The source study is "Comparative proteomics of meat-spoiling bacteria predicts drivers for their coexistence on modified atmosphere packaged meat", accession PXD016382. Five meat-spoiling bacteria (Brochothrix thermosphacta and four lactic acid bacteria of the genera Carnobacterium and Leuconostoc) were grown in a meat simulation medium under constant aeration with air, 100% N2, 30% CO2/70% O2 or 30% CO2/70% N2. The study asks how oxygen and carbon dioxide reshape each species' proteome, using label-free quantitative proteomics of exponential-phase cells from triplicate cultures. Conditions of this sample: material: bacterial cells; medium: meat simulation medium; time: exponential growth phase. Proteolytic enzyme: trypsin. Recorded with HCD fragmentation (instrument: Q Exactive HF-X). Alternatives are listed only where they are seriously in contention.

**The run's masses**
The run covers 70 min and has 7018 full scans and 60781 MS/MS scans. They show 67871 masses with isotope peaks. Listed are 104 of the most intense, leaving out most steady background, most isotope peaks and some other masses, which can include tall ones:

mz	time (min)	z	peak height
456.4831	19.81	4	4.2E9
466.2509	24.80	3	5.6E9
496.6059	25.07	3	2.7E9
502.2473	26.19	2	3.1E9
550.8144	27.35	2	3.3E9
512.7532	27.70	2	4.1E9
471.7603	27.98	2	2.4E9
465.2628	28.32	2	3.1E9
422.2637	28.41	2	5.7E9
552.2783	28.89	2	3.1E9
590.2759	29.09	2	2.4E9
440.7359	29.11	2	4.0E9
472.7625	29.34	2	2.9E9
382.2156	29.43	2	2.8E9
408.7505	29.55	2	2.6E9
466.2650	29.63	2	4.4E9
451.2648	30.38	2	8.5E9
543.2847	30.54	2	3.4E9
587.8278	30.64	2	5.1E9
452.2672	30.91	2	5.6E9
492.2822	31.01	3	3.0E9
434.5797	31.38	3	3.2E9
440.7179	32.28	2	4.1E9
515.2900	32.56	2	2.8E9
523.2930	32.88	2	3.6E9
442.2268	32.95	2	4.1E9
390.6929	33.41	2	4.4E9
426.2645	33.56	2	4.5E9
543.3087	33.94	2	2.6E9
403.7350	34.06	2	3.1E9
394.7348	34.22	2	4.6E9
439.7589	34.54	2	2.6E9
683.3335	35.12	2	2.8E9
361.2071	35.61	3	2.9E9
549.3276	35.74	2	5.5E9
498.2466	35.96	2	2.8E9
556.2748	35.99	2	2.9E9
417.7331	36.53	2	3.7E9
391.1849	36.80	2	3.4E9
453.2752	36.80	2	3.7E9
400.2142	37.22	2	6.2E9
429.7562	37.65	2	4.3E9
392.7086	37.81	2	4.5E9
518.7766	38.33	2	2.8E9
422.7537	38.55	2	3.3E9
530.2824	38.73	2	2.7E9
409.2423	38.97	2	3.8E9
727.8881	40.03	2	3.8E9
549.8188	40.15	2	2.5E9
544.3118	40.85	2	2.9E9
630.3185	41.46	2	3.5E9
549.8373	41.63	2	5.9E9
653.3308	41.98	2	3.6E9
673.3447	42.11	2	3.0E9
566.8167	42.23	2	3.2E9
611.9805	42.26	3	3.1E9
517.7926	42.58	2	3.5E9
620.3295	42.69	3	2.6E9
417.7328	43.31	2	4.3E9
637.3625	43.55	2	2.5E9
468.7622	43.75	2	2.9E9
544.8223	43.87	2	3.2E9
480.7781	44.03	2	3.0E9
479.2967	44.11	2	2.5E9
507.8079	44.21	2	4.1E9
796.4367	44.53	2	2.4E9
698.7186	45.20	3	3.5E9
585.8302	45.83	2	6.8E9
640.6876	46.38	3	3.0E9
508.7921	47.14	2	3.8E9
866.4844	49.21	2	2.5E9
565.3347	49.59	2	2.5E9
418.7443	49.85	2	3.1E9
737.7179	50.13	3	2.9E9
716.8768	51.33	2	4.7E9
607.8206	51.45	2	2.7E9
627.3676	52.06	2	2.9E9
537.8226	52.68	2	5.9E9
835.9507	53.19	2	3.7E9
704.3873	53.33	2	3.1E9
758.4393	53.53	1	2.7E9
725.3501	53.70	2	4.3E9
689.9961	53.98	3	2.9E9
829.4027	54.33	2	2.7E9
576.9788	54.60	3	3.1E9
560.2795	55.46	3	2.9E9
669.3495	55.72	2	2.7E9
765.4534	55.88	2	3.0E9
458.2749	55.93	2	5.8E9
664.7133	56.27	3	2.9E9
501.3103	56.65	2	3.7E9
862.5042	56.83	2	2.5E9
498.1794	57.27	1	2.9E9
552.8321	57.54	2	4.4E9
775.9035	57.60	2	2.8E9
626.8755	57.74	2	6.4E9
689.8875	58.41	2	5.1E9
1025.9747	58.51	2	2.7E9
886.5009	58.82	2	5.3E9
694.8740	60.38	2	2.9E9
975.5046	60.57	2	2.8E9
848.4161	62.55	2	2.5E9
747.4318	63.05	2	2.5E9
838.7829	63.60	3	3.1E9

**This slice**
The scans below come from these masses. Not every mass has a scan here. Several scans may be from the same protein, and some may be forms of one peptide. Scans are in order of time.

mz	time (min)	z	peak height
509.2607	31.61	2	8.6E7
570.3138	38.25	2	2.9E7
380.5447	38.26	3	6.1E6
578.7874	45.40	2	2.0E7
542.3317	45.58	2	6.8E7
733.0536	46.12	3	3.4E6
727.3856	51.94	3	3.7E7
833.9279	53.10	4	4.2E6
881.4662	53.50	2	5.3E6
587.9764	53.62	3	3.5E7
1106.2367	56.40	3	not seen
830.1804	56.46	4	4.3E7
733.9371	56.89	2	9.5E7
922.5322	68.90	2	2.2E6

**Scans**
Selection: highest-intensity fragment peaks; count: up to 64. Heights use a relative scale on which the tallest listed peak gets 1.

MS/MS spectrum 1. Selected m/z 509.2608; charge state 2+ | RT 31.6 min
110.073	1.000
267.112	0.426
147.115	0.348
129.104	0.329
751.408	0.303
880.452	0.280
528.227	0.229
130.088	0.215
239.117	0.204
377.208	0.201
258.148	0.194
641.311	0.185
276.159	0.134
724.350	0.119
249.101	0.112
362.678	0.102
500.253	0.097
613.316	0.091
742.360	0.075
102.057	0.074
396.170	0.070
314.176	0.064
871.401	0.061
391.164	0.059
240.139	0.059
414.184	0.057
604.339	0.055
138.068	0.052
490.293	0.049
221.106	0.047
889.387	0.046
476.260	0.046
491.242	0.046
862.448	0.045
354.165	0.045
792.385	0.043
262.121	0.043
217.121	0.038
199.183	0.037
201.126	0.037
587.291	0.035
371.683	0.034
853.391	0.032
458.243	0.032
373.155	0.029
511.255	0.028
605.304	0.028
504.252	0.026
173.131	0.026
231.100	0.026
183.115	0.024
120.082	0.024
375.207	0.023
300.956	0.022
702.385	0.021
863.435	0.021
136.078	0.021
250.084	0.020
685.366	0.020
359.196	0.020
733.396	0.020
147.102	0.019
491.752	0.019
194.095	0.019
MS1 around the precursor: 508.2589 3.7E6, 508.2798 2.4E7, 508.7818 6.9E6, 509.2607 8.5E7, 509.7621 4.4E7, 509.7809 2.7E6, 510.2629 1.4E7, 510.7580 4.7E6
Explained peaks:
- imm H, 110.073
- b2, 267.112
- y1, 147.115
- y1-H2O, 129.104
- y6, 751.408
- y7, 880.452
- b4, 528.227
- y1-NH3, 130.088
- a2, 239.117
- y3, 377.208
- y2-H2O, 258.148
- b5, 641.311
- y2, 276.159
- b6-H2O, 724.350
- b2-H2O, 249.101
- b6-H2O^2+, 362.678
- parent-H2O^2+, 500.253
- a5, 613.316
- b6, 742.360
- imm E, 102.057
- b3-H2O, 396.170
- b7, 871.401
- int. EFN, 391.164
- b3, 414.184
- y5, 604.339
- y4, 490.293
- y7-H2O, 862.448
- int. FN, 262.121
- b6^2+, 371.683
- b7-H2O, 853.391
- int. EFN-H2O, 373.155
- int. EFNI, 504.252
- int. TE, 231.100
- imm F, 120.082
- int. FNI, 375.207
- y3-H2O, 359.196
- y6-H2O, 733.396
ID: HEFNITEK (99%)
From: Ribosome biogenesis GTPase YqeH (yqeH, A0AB35FXV2)

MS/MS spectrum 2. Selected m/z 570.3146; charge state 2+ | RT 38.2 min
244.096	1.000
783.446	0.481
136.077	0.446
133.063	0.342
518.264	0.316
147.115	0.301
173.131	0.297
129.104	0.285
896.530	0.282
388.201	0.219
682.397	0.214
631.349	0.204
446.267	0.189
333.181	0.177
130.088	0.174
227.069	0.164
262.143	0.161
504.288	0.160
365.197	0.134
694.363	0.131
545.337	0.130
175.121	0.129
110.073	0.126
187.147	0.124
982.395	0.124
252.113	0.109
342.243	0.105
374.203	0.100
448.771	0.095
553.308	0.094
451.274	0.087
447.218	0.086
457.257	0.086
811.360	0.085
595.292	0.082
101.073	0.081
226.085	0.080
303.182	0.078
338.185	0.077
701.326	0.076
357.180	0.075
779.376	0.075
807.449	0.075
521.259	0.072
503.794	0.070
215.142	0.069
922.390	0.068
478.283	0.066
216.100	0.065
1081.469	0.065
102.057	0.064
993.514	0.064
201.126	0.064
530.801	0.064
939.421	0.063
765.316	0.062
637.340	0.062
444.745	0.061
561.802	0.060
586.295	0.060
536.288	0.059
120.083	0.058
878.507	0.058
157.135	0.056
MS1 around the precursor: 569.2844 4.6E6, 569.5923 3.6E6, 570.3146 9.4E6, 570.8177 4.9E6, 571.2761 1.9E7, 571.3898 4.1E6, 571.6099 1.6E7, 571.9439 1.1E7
Explained peaks:
- b2, 244.096
- y7, 783.446
- y1, 147.115
- y1-H2O, 129.104
- y8, 896.530
- y6, 682.397
- y4, 446.267
- y3, 333.181
- y1-NH3, 130.088
- b2-NH3, 227.069
- y2, 262.143
- y9-NH3^2+, 504.288
- b6, 694.363
- y5, 545.337
- imm H, 110.073
- int. IT-CO, 187.147
- y8^2+, 448.771
- int. ITHV, 451.274
- b5, 595.292
- imm Q, 101.073
- b2-H2O, 226.085
- int. THV, 338.185
- b3, 357.180
- b7, 807.449
- y9-H2O^2+, 503.794
- int. IT, 215.142
- a2, 216.100
- b9, 993.514
- parent-NH3^2+, 561.802
ID: DQITHVLADK (99%)
From: Ribosome biogenesis GTPase YqeH (yqeH, A0AB35FXV2)

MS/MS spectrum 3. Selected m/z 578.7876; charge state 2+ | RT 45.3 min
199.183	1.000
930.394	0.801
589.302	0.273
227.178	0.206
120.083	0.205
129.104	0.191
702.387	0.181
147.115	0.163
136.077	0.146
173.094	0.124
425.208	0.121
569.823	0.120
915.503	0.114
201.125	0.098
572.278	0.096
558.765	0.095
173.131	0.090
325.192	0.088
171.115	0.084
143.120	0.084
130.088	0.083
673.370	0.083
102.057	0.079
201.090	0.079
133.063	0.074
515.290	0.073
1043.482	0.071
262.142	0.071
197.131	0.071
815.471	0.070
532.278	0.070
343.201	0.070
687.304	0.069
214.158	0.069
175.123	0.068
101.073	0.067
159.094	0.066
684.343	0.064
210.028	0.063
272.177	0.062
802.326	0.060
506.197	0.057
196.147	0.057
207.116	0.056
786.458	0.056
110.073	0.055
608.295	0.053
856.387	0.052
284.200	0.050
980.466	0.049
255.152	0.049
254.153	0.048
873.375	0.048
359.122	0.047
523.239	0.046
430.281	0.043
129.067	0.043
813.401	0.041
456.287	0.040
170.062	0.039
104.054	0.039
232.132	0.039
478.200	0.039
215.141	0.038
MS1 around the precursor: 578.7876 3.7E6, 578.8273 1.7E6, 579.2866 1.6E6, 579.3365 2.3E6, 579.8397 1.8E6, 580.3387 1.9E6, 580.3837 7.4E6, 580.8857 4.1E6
Explained peaks:
- a2, 199.183
- y8, 930.394
- b2, 227.178
- imm F, 120.083
- y1-H2O, 129.104
- y1, 147.115
- imm Y, 136.077
- y3, 425.208
- y4, 572.278
- y1-NH3, 130.088
- y9, 1043.482
- y2, 262.142
- y5, 687.304
- int. GA-CO, 101.073
- y6, 802.326
- b3, 284.200
- y7, 873.375
- int. GADD, 359.122
- int. GA, 129.067
ID: LIGADDFYDK (99%)
From: Ribosome biogenesis GTPase YqeH (yqeH, A0AB35FXV2)
Probably co-isolated: GITALIGPSGSGK (2+), giving b2 171.115, b4 343.201, b5 456.287, y6 532.278, y7 589.302, y8 702.387, y9 815.471

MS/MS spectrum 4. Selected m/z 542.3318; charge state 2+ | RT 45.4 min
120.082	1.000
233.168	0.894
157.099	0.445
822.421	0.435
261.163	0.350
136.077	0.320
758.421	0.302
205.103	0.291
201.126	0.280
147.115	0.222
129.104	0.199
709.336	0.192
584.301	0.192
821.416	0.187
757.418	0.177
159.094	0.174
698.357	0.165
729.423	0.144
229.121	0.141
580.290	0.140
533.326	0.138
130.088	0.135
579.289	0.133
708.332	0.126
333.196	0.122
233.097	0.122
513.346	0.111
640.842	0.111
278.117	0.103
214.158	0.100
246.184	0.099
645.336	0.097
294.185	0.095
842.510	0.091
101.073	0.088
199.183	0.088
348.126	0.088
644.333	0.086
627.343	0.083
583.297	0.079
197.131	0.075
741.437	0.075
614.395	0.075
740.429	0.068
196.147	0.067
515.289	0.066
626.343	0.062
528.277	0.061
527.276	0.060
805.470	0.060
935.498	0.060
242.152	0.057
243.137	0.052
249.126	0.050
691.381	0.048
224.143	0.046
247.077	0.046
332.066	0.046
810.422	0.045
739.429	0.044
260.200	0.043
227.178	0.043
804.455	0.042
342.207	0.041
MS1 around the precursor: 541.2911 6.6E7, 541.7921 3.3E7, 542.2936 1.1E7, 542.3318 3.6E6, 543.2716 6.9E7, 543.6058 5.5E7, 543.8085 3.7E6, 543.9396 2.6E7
Explained peaks:
- y1, 147.115
- y1-H2O, 129.104
- y7, 729.423
- parent-H2O^2+, 533.326
- y1-NH3, 130.088
- y5, 513.346
- a2, 214.158
- y2, 246.184
- y8, 842.510
- a1, 101.073
- y6, 614.395
- b2, 242.152
- b2-H2O, 224.143
ID: QLIDTPGIVK (90%)
From: Ribosome biogenesis GTPase YqeH (yqeH, A0AB35FXV2)

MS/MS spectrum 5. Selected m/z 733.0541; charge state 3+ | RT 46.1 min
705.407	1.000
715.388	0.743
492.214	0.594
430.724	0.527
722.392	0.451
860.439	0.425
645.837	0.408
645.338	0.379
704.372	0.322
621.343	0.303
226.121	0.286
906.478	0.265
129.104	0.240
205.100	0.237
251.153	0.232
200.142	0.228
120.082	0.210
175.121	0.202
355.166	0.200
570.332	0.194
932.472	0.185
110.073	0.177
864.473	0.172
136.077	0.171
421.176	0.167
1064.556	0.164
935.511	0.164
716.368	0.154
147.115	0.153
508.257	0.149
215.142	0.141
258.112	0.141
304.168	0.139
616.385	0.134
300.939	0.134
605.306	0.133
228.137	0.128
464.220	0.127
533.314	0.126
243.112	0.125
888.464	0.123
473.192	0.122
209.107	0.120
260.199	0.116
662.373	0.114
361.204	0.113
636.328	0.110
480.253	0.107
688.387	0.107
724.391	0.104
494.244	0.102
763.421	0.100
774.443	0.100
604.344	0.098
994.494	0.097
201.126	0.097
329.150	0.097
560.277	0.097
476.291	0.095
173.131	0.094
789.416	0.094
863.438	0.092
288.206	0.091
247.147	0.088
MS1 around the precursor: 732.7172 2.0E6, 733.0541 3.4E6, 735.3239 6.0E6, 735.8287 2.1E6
Explained peaks:
- b7, 722.392
- y11^2+ isotope, 645.837
- y11^2+, 645.338
- b6, 621.343
- b9, 906.478
- y1, 175.121
- int. PQE, 355.166
- imm H, 110.073
- y7, 864.473
- y9, 1064.556
- y8, 935.511
- b5, 508.257
- int. AGE, 258.112
- y5, 616.385
- b9-H2O, 888.464
- b2, 209.107
- y11-H2O^2+, 636.328
- y6, 763.421
- int. QEA, 329.150
- y2, 288.206
ID: HAGELLTPSPQEATM[+15.9949]TNLIR picked at isotope +2 (99%)
From: Ribosome biogenesis GTPase YqeH (yqeH, A0AB35FXV2)

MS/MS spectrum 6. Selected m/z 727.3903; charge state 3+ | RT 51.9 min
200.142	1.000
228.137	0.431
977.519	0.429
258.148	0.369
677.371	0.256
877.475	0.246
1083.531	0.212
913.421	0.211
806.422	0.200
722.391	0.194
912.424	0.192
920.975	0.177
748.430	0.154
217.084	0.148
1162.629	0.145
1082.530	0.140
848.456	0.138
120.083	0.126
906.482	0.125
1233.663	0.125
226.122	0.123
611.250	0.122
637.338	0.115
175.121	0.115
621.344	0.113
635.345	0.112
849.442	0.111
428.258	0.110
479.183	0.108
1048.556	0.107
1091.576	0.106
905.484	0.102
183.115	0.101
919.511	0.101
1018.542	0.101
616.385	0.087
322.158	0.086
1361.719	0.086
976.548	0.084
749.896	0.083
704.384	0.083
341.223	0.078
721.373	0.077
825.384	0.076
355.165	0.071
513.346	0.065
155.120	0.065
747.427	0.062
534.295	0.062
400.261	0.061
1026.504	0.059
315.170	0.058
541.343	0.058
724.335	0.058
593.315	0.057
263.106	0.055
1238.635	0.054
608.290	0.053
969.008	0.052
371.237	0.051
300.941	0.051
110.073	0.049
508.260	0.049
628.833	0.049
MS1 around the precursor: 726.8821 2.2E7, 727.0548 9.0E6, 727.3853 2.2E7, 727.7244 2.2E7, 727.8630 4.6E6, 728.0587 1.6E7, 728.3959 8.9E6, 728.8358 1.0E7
Explained peaks:
- y18-NH3^2+, 977.519
- b7, 722.391
- y6 isotope, 748.430
- b9, 906.482
- y11^2+, 637.338
- y1, 175.121
- b6, 621.344
- y9, 1048.556
- y8, 919.511
- y5, 616.385
- b7-H2O, 704.384
- int. NLI, 341.223
- parent-NH3^3+, 721.373
- int. PQE, 355.165
- y6, 747.427
- imm H, 110.073
- b5, 508.260
- y11-NH3^2+, 628.833
ID: HAGELLTPSPQEATMTNLIR picked at isotope +1 (99%)
From: Ribosome biogenesis GTPase YqeH (yqeH, A0AB35FXV2)

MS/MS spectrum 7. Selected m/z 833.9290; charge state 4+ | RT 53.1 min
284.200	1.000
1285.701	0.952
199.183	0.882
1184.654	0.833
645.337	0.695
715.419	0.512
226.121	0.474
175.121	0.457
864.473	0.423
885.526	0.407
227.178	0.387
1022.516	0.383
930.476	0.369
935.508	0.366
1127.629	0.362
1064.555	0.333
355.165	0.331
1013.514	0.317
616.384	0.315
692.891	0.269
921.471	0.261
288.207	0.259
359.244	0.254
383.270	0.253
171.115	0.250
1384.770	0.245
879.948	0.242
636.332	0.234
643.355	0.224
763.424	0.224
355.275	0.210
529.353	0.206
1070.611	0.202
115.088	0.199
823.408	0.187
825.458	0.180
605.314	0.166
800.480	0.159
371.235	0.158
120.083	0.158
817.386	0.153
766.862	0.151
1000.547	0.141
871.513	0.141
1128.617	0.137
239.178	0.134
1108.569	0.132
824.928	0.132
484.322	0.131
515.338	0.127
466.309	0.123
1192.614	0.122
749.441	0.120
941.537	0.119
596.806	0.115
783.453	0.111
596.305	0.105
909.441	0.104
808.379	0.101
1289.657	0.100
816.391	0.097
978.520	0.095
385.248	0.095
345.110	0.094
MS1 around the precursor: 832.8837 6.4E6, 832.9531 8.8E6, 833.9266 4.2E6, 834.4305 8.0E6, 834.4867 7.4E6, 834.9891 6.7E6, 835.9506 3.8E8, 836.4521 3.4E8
Explained peaks:
- b3, 284.200
- a2, 199.183
- y11^2+, 645.337
- int. PQ, 226.121
- y1, 175.121
- y7, 864.473
- b2, 227.178
- b19^2+, 1022.516
- b17^2+, 930.476
- y8, 935.508
- y9, 1064.555
- int. PQE, 355.165
- b19-H2O^2+, 1013.514
- y5, 616.384
- b17-H2O^2+, 921.471
- y2, 288.207
- b16^2+, 879.948
- y11-H2O^2+, 636.332
- y6, 763.424
- b15^2+, 823.408
- imm F, 120.083
- b14^2+, 766.862
- y8-CH4SO, 871.513
- y10-CH4SO, 1128.617
- y4, 515.338
- y10, 1192.614
- y10^2+, 596.806
- y11, 1289.657
ID: LIGADDFYDKHAGELLTPSPQEATM[+15.9949]TNLIR (99%)
From: Ribosome biogenesis GTPase YqeH (yqeH, A0AB35FXV2)
Probably co-isolated: VAIVTGGGQGIGEGIALR (2+), giving b2 171.115, y3 359.244, b4 383.270, b5 484.322, y5 529.353, y7 715.419, y9 885.526, y11 1070.611, y12 1127.629, y13 1184.654, y14 1285.701, y15 1384.770

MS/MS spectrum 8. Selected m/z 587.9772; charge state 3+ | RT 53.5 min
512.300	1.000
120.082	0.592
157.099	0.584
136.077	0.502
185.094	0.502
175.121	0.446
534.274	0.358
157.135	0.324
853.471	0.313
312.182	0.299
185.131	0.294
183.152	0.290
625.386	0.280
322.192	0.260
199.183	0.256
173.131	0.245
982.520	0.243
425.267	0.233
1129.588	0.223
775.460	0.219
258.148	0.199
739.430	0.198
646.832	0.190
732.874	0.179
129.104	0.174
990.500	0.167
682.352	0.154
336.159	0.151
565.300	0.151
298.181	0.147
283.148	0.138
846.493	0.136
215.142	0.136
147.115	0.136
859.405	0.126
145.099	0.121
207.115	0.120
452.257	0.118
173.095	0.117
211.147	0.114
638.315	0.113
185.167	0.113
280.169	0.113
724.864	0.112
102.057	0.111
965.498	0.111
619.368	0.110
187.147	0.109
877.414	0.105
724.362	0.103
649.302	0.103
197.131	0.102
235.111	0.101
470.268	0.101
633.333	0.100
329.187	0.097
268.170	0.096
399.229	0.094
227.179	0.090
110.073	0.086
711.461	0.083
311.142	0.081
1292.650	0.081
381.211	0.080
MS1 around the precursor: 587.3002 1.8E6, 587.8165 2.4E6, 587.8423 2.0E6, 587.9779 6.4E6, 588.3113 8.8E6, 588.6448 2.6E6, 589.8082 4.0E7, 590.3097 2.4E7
Explained peaks:
- y4, 512.300
- imm F, 120.082
- a2, 157.099
- imm Y, 136.077
- b2, 185.094
- y1, 175.121
- y7, 853.471
- y2, 312.182
- int. PI-CO, 183.152
- y5, 625.386
- y8, 982.520
- y3, 425.267
- y9, 1129.588
- y6, 739.430
- y10^2+, 646.832
- y12^2+, 732.874
- y11^2+, 682.352
- int. TAY, 336.159
- y9^2+, 565.300
- b3, 298.181
- int. YF-CO, 283.148
- int. IT, 215.142
- int. TA-CO, 145.099
- int. AY-CO, 207.115
- b5-H2O, 452.257
- int. TA, 173.095
- int. PI, 211.147
- y10-NH3^2+, 638.315
- b3-H2O, 280.169
- y12-NH3^2+ isotope, 724.864
- imm E, 102.057
- y8-NH3, 965.498
- int. IT-CO, 187.147
- y12-NH3^2+, 724.362
- int. IT-H2O, 197.131
- int. AY, 235.111
- b5, 470.268
- b6, 633.333
- b4, 399.229
- imm H, 110.073
- int. YF, 311.142
- y10, 1292.650
ID: SPITAYFENNLSLHR (99%)
From: Ribosome biogenesis GTPase YqeH (yqeH, A0AB35FXV2)
Probably co-isolated: SGLAAGVLAM[+15.9949]IR (2+), giving b3 258.148, b4 329.187, y5 619.368, y7 775.460, y8 846.493

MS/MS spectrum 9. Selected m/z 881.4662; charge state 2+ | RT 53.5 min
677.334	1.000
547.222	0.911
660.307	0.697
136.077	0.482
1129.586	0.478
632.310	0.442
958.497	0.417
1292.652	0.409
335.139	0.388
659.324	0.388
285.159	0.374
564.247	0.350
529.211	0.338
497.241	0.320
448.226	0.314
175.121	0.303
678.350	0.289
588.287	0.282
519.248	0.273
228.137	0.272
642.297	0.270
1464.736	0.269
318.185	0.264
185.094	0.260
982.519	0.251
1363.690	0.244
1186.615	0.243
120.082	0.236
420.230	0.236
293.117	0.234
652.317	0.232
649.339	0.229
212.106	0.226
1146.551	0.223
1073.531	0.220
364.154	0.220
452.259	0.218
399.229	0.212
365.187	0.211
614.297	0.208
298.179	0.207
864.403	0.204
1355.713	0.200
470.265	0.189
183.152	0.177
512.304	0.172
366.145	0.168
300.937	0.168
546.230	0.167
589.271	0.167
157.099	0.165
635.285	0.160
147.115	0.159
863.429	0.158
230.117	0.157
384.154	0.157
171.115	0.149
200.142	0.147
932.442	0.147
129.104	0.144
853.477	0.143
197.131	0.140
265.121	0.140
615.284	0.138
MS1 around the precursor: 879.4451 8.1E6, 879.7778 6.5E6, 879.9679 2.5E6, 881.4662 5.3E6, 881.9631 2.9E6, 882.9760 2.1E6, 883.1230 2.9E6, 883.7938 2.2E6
The same neutral mass as scan 8, in a different charge state and at about the same time. The peaks in common include scan 8's b4, b5, y1, y4, y7, y8, y9 and y10.
Explained peaks:
- imm Y, 136.077
- y9, 1129.586
- y10, 1292.652
- y1, 175.121
- y12, 1464.736
- b2, 185.094
- y8, 982.519
- y11, 1363.690
- imm F, 120.082
- b5-H2O, 452.259
- b4, 399.229
- b3, 298.179
- b5, 470.265
- y4, 512.304
- a2, 157.099
- y7, 853.477
ID: SPITAYFENNLSLHR (90%)
From: Ribosome biogenesis GTPase YqeH (yqeH, A0AB35FXV2)

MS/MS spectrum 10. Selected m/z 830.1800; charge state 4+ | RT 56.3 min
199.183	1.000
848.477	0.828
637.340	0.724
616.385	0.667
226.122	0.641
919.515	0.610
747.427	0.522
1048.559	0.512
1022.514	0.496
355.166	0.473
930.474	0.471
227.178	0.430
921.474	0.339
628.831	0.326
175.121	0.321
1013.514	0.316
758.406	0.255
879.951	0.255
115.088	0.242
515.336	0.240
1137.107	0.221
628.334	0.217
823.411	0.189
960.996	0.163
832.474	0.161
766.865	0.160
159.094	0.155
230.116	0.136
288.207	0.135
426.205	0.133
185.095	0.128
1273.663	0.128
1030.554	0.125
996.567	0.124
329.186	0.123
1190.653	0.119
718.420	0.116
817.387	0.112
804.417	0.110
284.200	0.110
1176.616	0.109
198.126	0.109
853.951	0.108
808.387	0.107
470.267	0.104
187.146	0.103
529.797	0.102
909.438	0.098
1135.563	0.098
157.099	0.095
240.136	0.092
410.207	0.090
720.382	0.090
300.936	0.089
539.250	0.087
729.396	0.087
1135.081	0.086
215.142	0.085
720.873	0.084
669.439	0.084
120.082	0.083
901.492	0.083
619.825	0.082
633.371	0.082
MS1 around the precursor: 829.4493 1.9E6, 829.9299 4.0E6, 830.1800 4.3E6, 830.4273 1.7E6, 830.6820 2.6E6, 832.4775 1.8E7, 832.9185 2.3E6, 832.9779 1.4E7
Explained peaks:
- a2, 199.183
- y7, 848.477
- y11^2+, 637.340
- y5, 616.385
- int. PQ, 226.122
- y8, 919.515
- y6, 747.427
- y9, 1048.559
- b19^2+, 1022.514
- int. PQE, 355.166
- b17^2+, 930.474
- b2, 227.178
- b17-H2O^2+, 921.474
- y11-NH3^2+, 628.831
- y1, 175.121
- b19-H2O^2+, 1013.514
- b16^2+, 879.951
- y4, 515.336
- y11-H2O^2+, 628.334
- b15^2+, 823.411
- b14^2+, 766.865
- y2, 288.207
- int. PQEA, 426.205
- int. PS, 185.095
- y11, 1273.663
- y9-H2O, 1030.554
- int. TNL, 329.186
- b3, 284.200
- y10, 1176.616
- int. PQ-CO, 198.126
- b5, 470.267
- int. LT-CO, 187.146
- int. PS-CO, 157.099
- int. PSPQ, 410.207
- y13-H2O^2+, 720.382
- int. PSPQE, 539.250
- b21^2+, 1135.081
- int. LT, 215.142
- y13-NH3^2+, 720.873
- imm F, 120.082
ID: LIGADDFYDKHAGELLTPSPQEATMTNLIR picked at isotope +1 (99%)
From: Ribosome biogenesis GTPase YqeH (yqeH, A0AB35FXV2)

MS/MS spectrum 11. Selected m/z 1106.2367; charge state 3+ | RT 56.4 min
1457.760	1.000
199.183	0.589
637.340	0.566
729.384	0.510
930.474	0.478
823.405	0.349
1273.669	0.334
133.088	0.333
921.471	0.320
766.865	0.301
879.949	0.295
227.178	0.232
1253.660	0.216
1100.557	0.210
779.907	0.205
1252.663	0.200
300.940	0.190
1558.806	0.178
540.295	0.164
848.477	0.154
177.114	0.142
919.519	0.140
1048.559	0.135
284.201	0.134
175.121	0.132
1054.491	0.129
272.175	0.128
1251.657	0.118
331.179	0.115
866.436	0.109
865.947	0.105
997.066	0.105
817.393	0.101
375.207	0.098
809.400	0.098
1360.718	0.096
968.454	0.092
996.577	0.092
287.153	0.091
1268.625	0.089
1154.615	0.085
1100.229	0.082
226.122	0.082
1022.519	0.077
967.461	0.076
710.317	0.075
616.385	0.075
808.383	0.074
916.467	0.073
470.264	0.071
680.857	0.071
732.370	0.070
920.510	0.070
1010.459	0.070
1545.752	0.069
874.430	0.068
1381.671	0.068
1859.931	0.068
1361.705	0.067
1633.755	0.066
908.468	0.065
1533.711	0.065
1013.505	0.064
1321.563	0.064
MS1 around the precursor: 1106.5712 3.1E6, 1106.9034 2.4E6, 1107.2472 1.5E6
Against scan 7, this peptide measures about 16.00 Da lighter. Recurring here: scan 7's b3, b14^2+, b15^2+, b16^2+, b17^2+, b19^2+, y1 and y5. Moved by the same mass, divided by the ion's charge: that scan's y7 to 848.477, y8 to 919.519, y9 to 1048.559, y11 to 1273.669, y11^2+ to 637.340.
Explained peaks:
- y13, 1457.760
- a2, 199.183
- y11^2+, 637.340
- y13^2+, 729.384
- b17^2+, 930.474
- b15^2+, 823.405
- y11, 1273.669
- b17-H2O^2+, 921.471
- b14^2+, 766.865
- b16^2+, 879.949
- b2, 227.178
- parent-NH3^3+, 1100.557
- y14^2+, 779.907
- y14, 1558.806
- y7, 848.477
- y8, 919.519
- y9, 1048.559
- b3, 284.201
- y1, 175.121
- parent-H2O^3+, 1100.229
- int. PQ, 226.122
- b19^2+, 1022.519
- y5, 616.385
- b5, 470.264
- y12^2+, 680.857
- b7, 732.370
- b9, 1010.459
- y28^2+, 1545.752
- b17, 1859.931
- b19-H2O^2+, 1013.505
ID: LIGADDFYDKHAGELLTPSPQEATMTNLIR (99%)
From: Ribosome biogenesis GTPase YqeH (yqeH, A0AB35FXV2)

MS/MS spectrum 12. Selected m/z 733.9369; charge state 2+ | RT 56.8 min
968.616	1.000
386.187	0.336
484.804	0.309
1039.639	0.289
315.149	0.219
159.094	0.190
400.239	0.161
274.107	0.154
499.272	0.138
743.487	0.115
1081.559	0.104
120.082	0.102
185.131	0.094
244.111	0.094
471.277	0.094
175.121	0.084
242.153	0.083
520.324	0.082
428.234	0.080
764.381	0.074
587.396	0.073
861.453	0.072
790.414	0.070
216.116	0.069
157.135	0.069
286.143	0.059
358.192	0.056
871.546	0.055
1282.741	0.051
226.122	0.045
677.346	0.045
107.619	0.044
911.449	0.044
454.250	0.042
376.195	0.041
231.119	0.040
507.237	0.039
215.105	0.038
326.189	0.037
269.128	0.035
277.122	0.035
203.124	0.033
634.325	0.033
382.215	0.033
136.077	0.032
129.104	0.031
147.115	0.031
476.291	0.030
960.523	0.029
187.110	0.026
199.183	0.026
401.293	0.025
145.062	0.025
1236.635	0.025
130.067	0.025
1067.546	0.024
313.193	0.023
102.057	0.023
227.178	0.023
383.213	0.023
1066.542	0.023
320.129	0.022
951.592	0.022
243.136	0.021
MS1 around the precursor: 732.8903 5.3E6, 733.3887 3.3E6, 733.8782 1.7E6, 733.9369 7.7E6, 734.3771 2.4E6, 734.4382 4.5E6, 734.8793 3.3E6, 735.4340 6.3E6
Explained peaks:
- int. AGWA, 386.187
- y9^2+, 484.804
- y10, 1039.639
- int. AGW, 315.149
- imm W, 159.094
- a4, 400.239
- b5, 499.272
- y7, 743.487
- b2, 185.131
- a5, 471.277
- y1, 175.121
- b3, 242.153
- y10^2+, 520.324
- b4, 428.234
- b8-NH3, 764.381
- y5, 587.396
- a2, 157.135
- y8, 871.546
- y12, 1282.741
- int. PQGV, 382.215
- y9-NH3^2+, 476.291
- y3, 401.293
ID: IAGWAPQGVSVLIR (99%)
From: Ribosome biogenesis GTPase YqeH (yqeH, A0AB35FXV2)
Probably co-isolated: VMFEVAGVSEATAR (2+), giving b2 231.119, b4 507.237, y6 634.325, y8 790.414, y9 861.453, y10 960.523, y12 1236.635

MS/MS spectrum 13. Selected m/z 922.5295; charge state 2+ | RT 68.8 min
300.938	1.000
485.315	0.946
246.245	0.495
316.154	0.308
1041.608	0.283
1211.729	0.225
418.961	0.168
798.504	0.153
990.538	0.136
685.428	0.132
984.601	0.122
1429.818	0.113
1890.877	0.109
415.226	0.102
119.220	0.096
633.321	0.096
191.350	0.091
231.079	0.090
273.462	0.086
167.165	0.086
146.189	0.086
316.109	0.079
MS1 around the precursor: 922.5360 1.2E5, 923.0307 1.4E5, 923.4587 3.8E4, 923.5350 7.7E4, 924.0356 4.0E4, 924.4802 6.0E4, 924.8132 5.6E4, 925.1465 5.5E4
Explained peaks:
- y5, 485.315
- b3, 316.154
- y10, 1041.608
- y12, 1211.729
- y8, 798.504
- y7, 685.428
- y9, 984.601
- y14, 1429.818
- b4, 415.226
- b6, 633.321
ID: SDIVFAGLGWISIPAGIK (90%)
From: Ribosome biogenesis GTPase YqeH (yqeH, A0AB35FXV2)

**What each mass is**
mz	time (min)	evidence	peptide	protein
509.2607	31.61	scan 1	HEFNITEK	yqeH
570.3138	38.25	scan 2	DQITHVLADK	yqeH
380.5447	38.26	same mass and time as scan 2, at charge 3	DQITHVLADK	yqeH
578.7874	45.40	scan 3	LIGADDFYDK	yqeH
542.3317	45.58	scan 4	QLIDTPGIVK	yqeH
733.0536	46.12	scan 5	HAGELLTPSPQEATM[+15.9949]TNLIR picked at isotope +2	yqeH
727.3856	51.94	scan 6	HAGELLTPSPQEATMTNLIR picked at isotope +1	yqeH
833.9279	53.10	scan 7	LIGADDFYDKHAGELLTPSPQEATM[+15.9949]TNLIR	yqeH
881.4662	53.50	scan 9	SPITAYFENNLSLHR	yqeH
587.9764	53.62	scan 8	SPITAYFENNLSLHR	yqeH
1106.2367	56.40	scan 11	LIGADDFYDKHAGELLTPSPQEATMTNLIR	yqeH
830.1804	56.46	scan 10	LIGADDFYDKHAGELLTPSPQEATMTNLIR picked at isotope +1	yqeH
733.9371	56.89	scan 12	IAGWAPQGVSVLIR	yqeH
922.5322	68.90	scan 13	SDIVFAGLGWISIPAGIK	yqeH

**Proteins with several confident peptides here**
- Scans 1, 2, 3, 4, 5, 6, 7, 8, 9, 10, 11, 12 and 13: 9 peptides of Ribosome biogenesis GTPase YqeH (yqeH, A0AB35FXV2). These scans cover residues 232-241, 243-252, 292-306 and 309-378 of its 382 residues.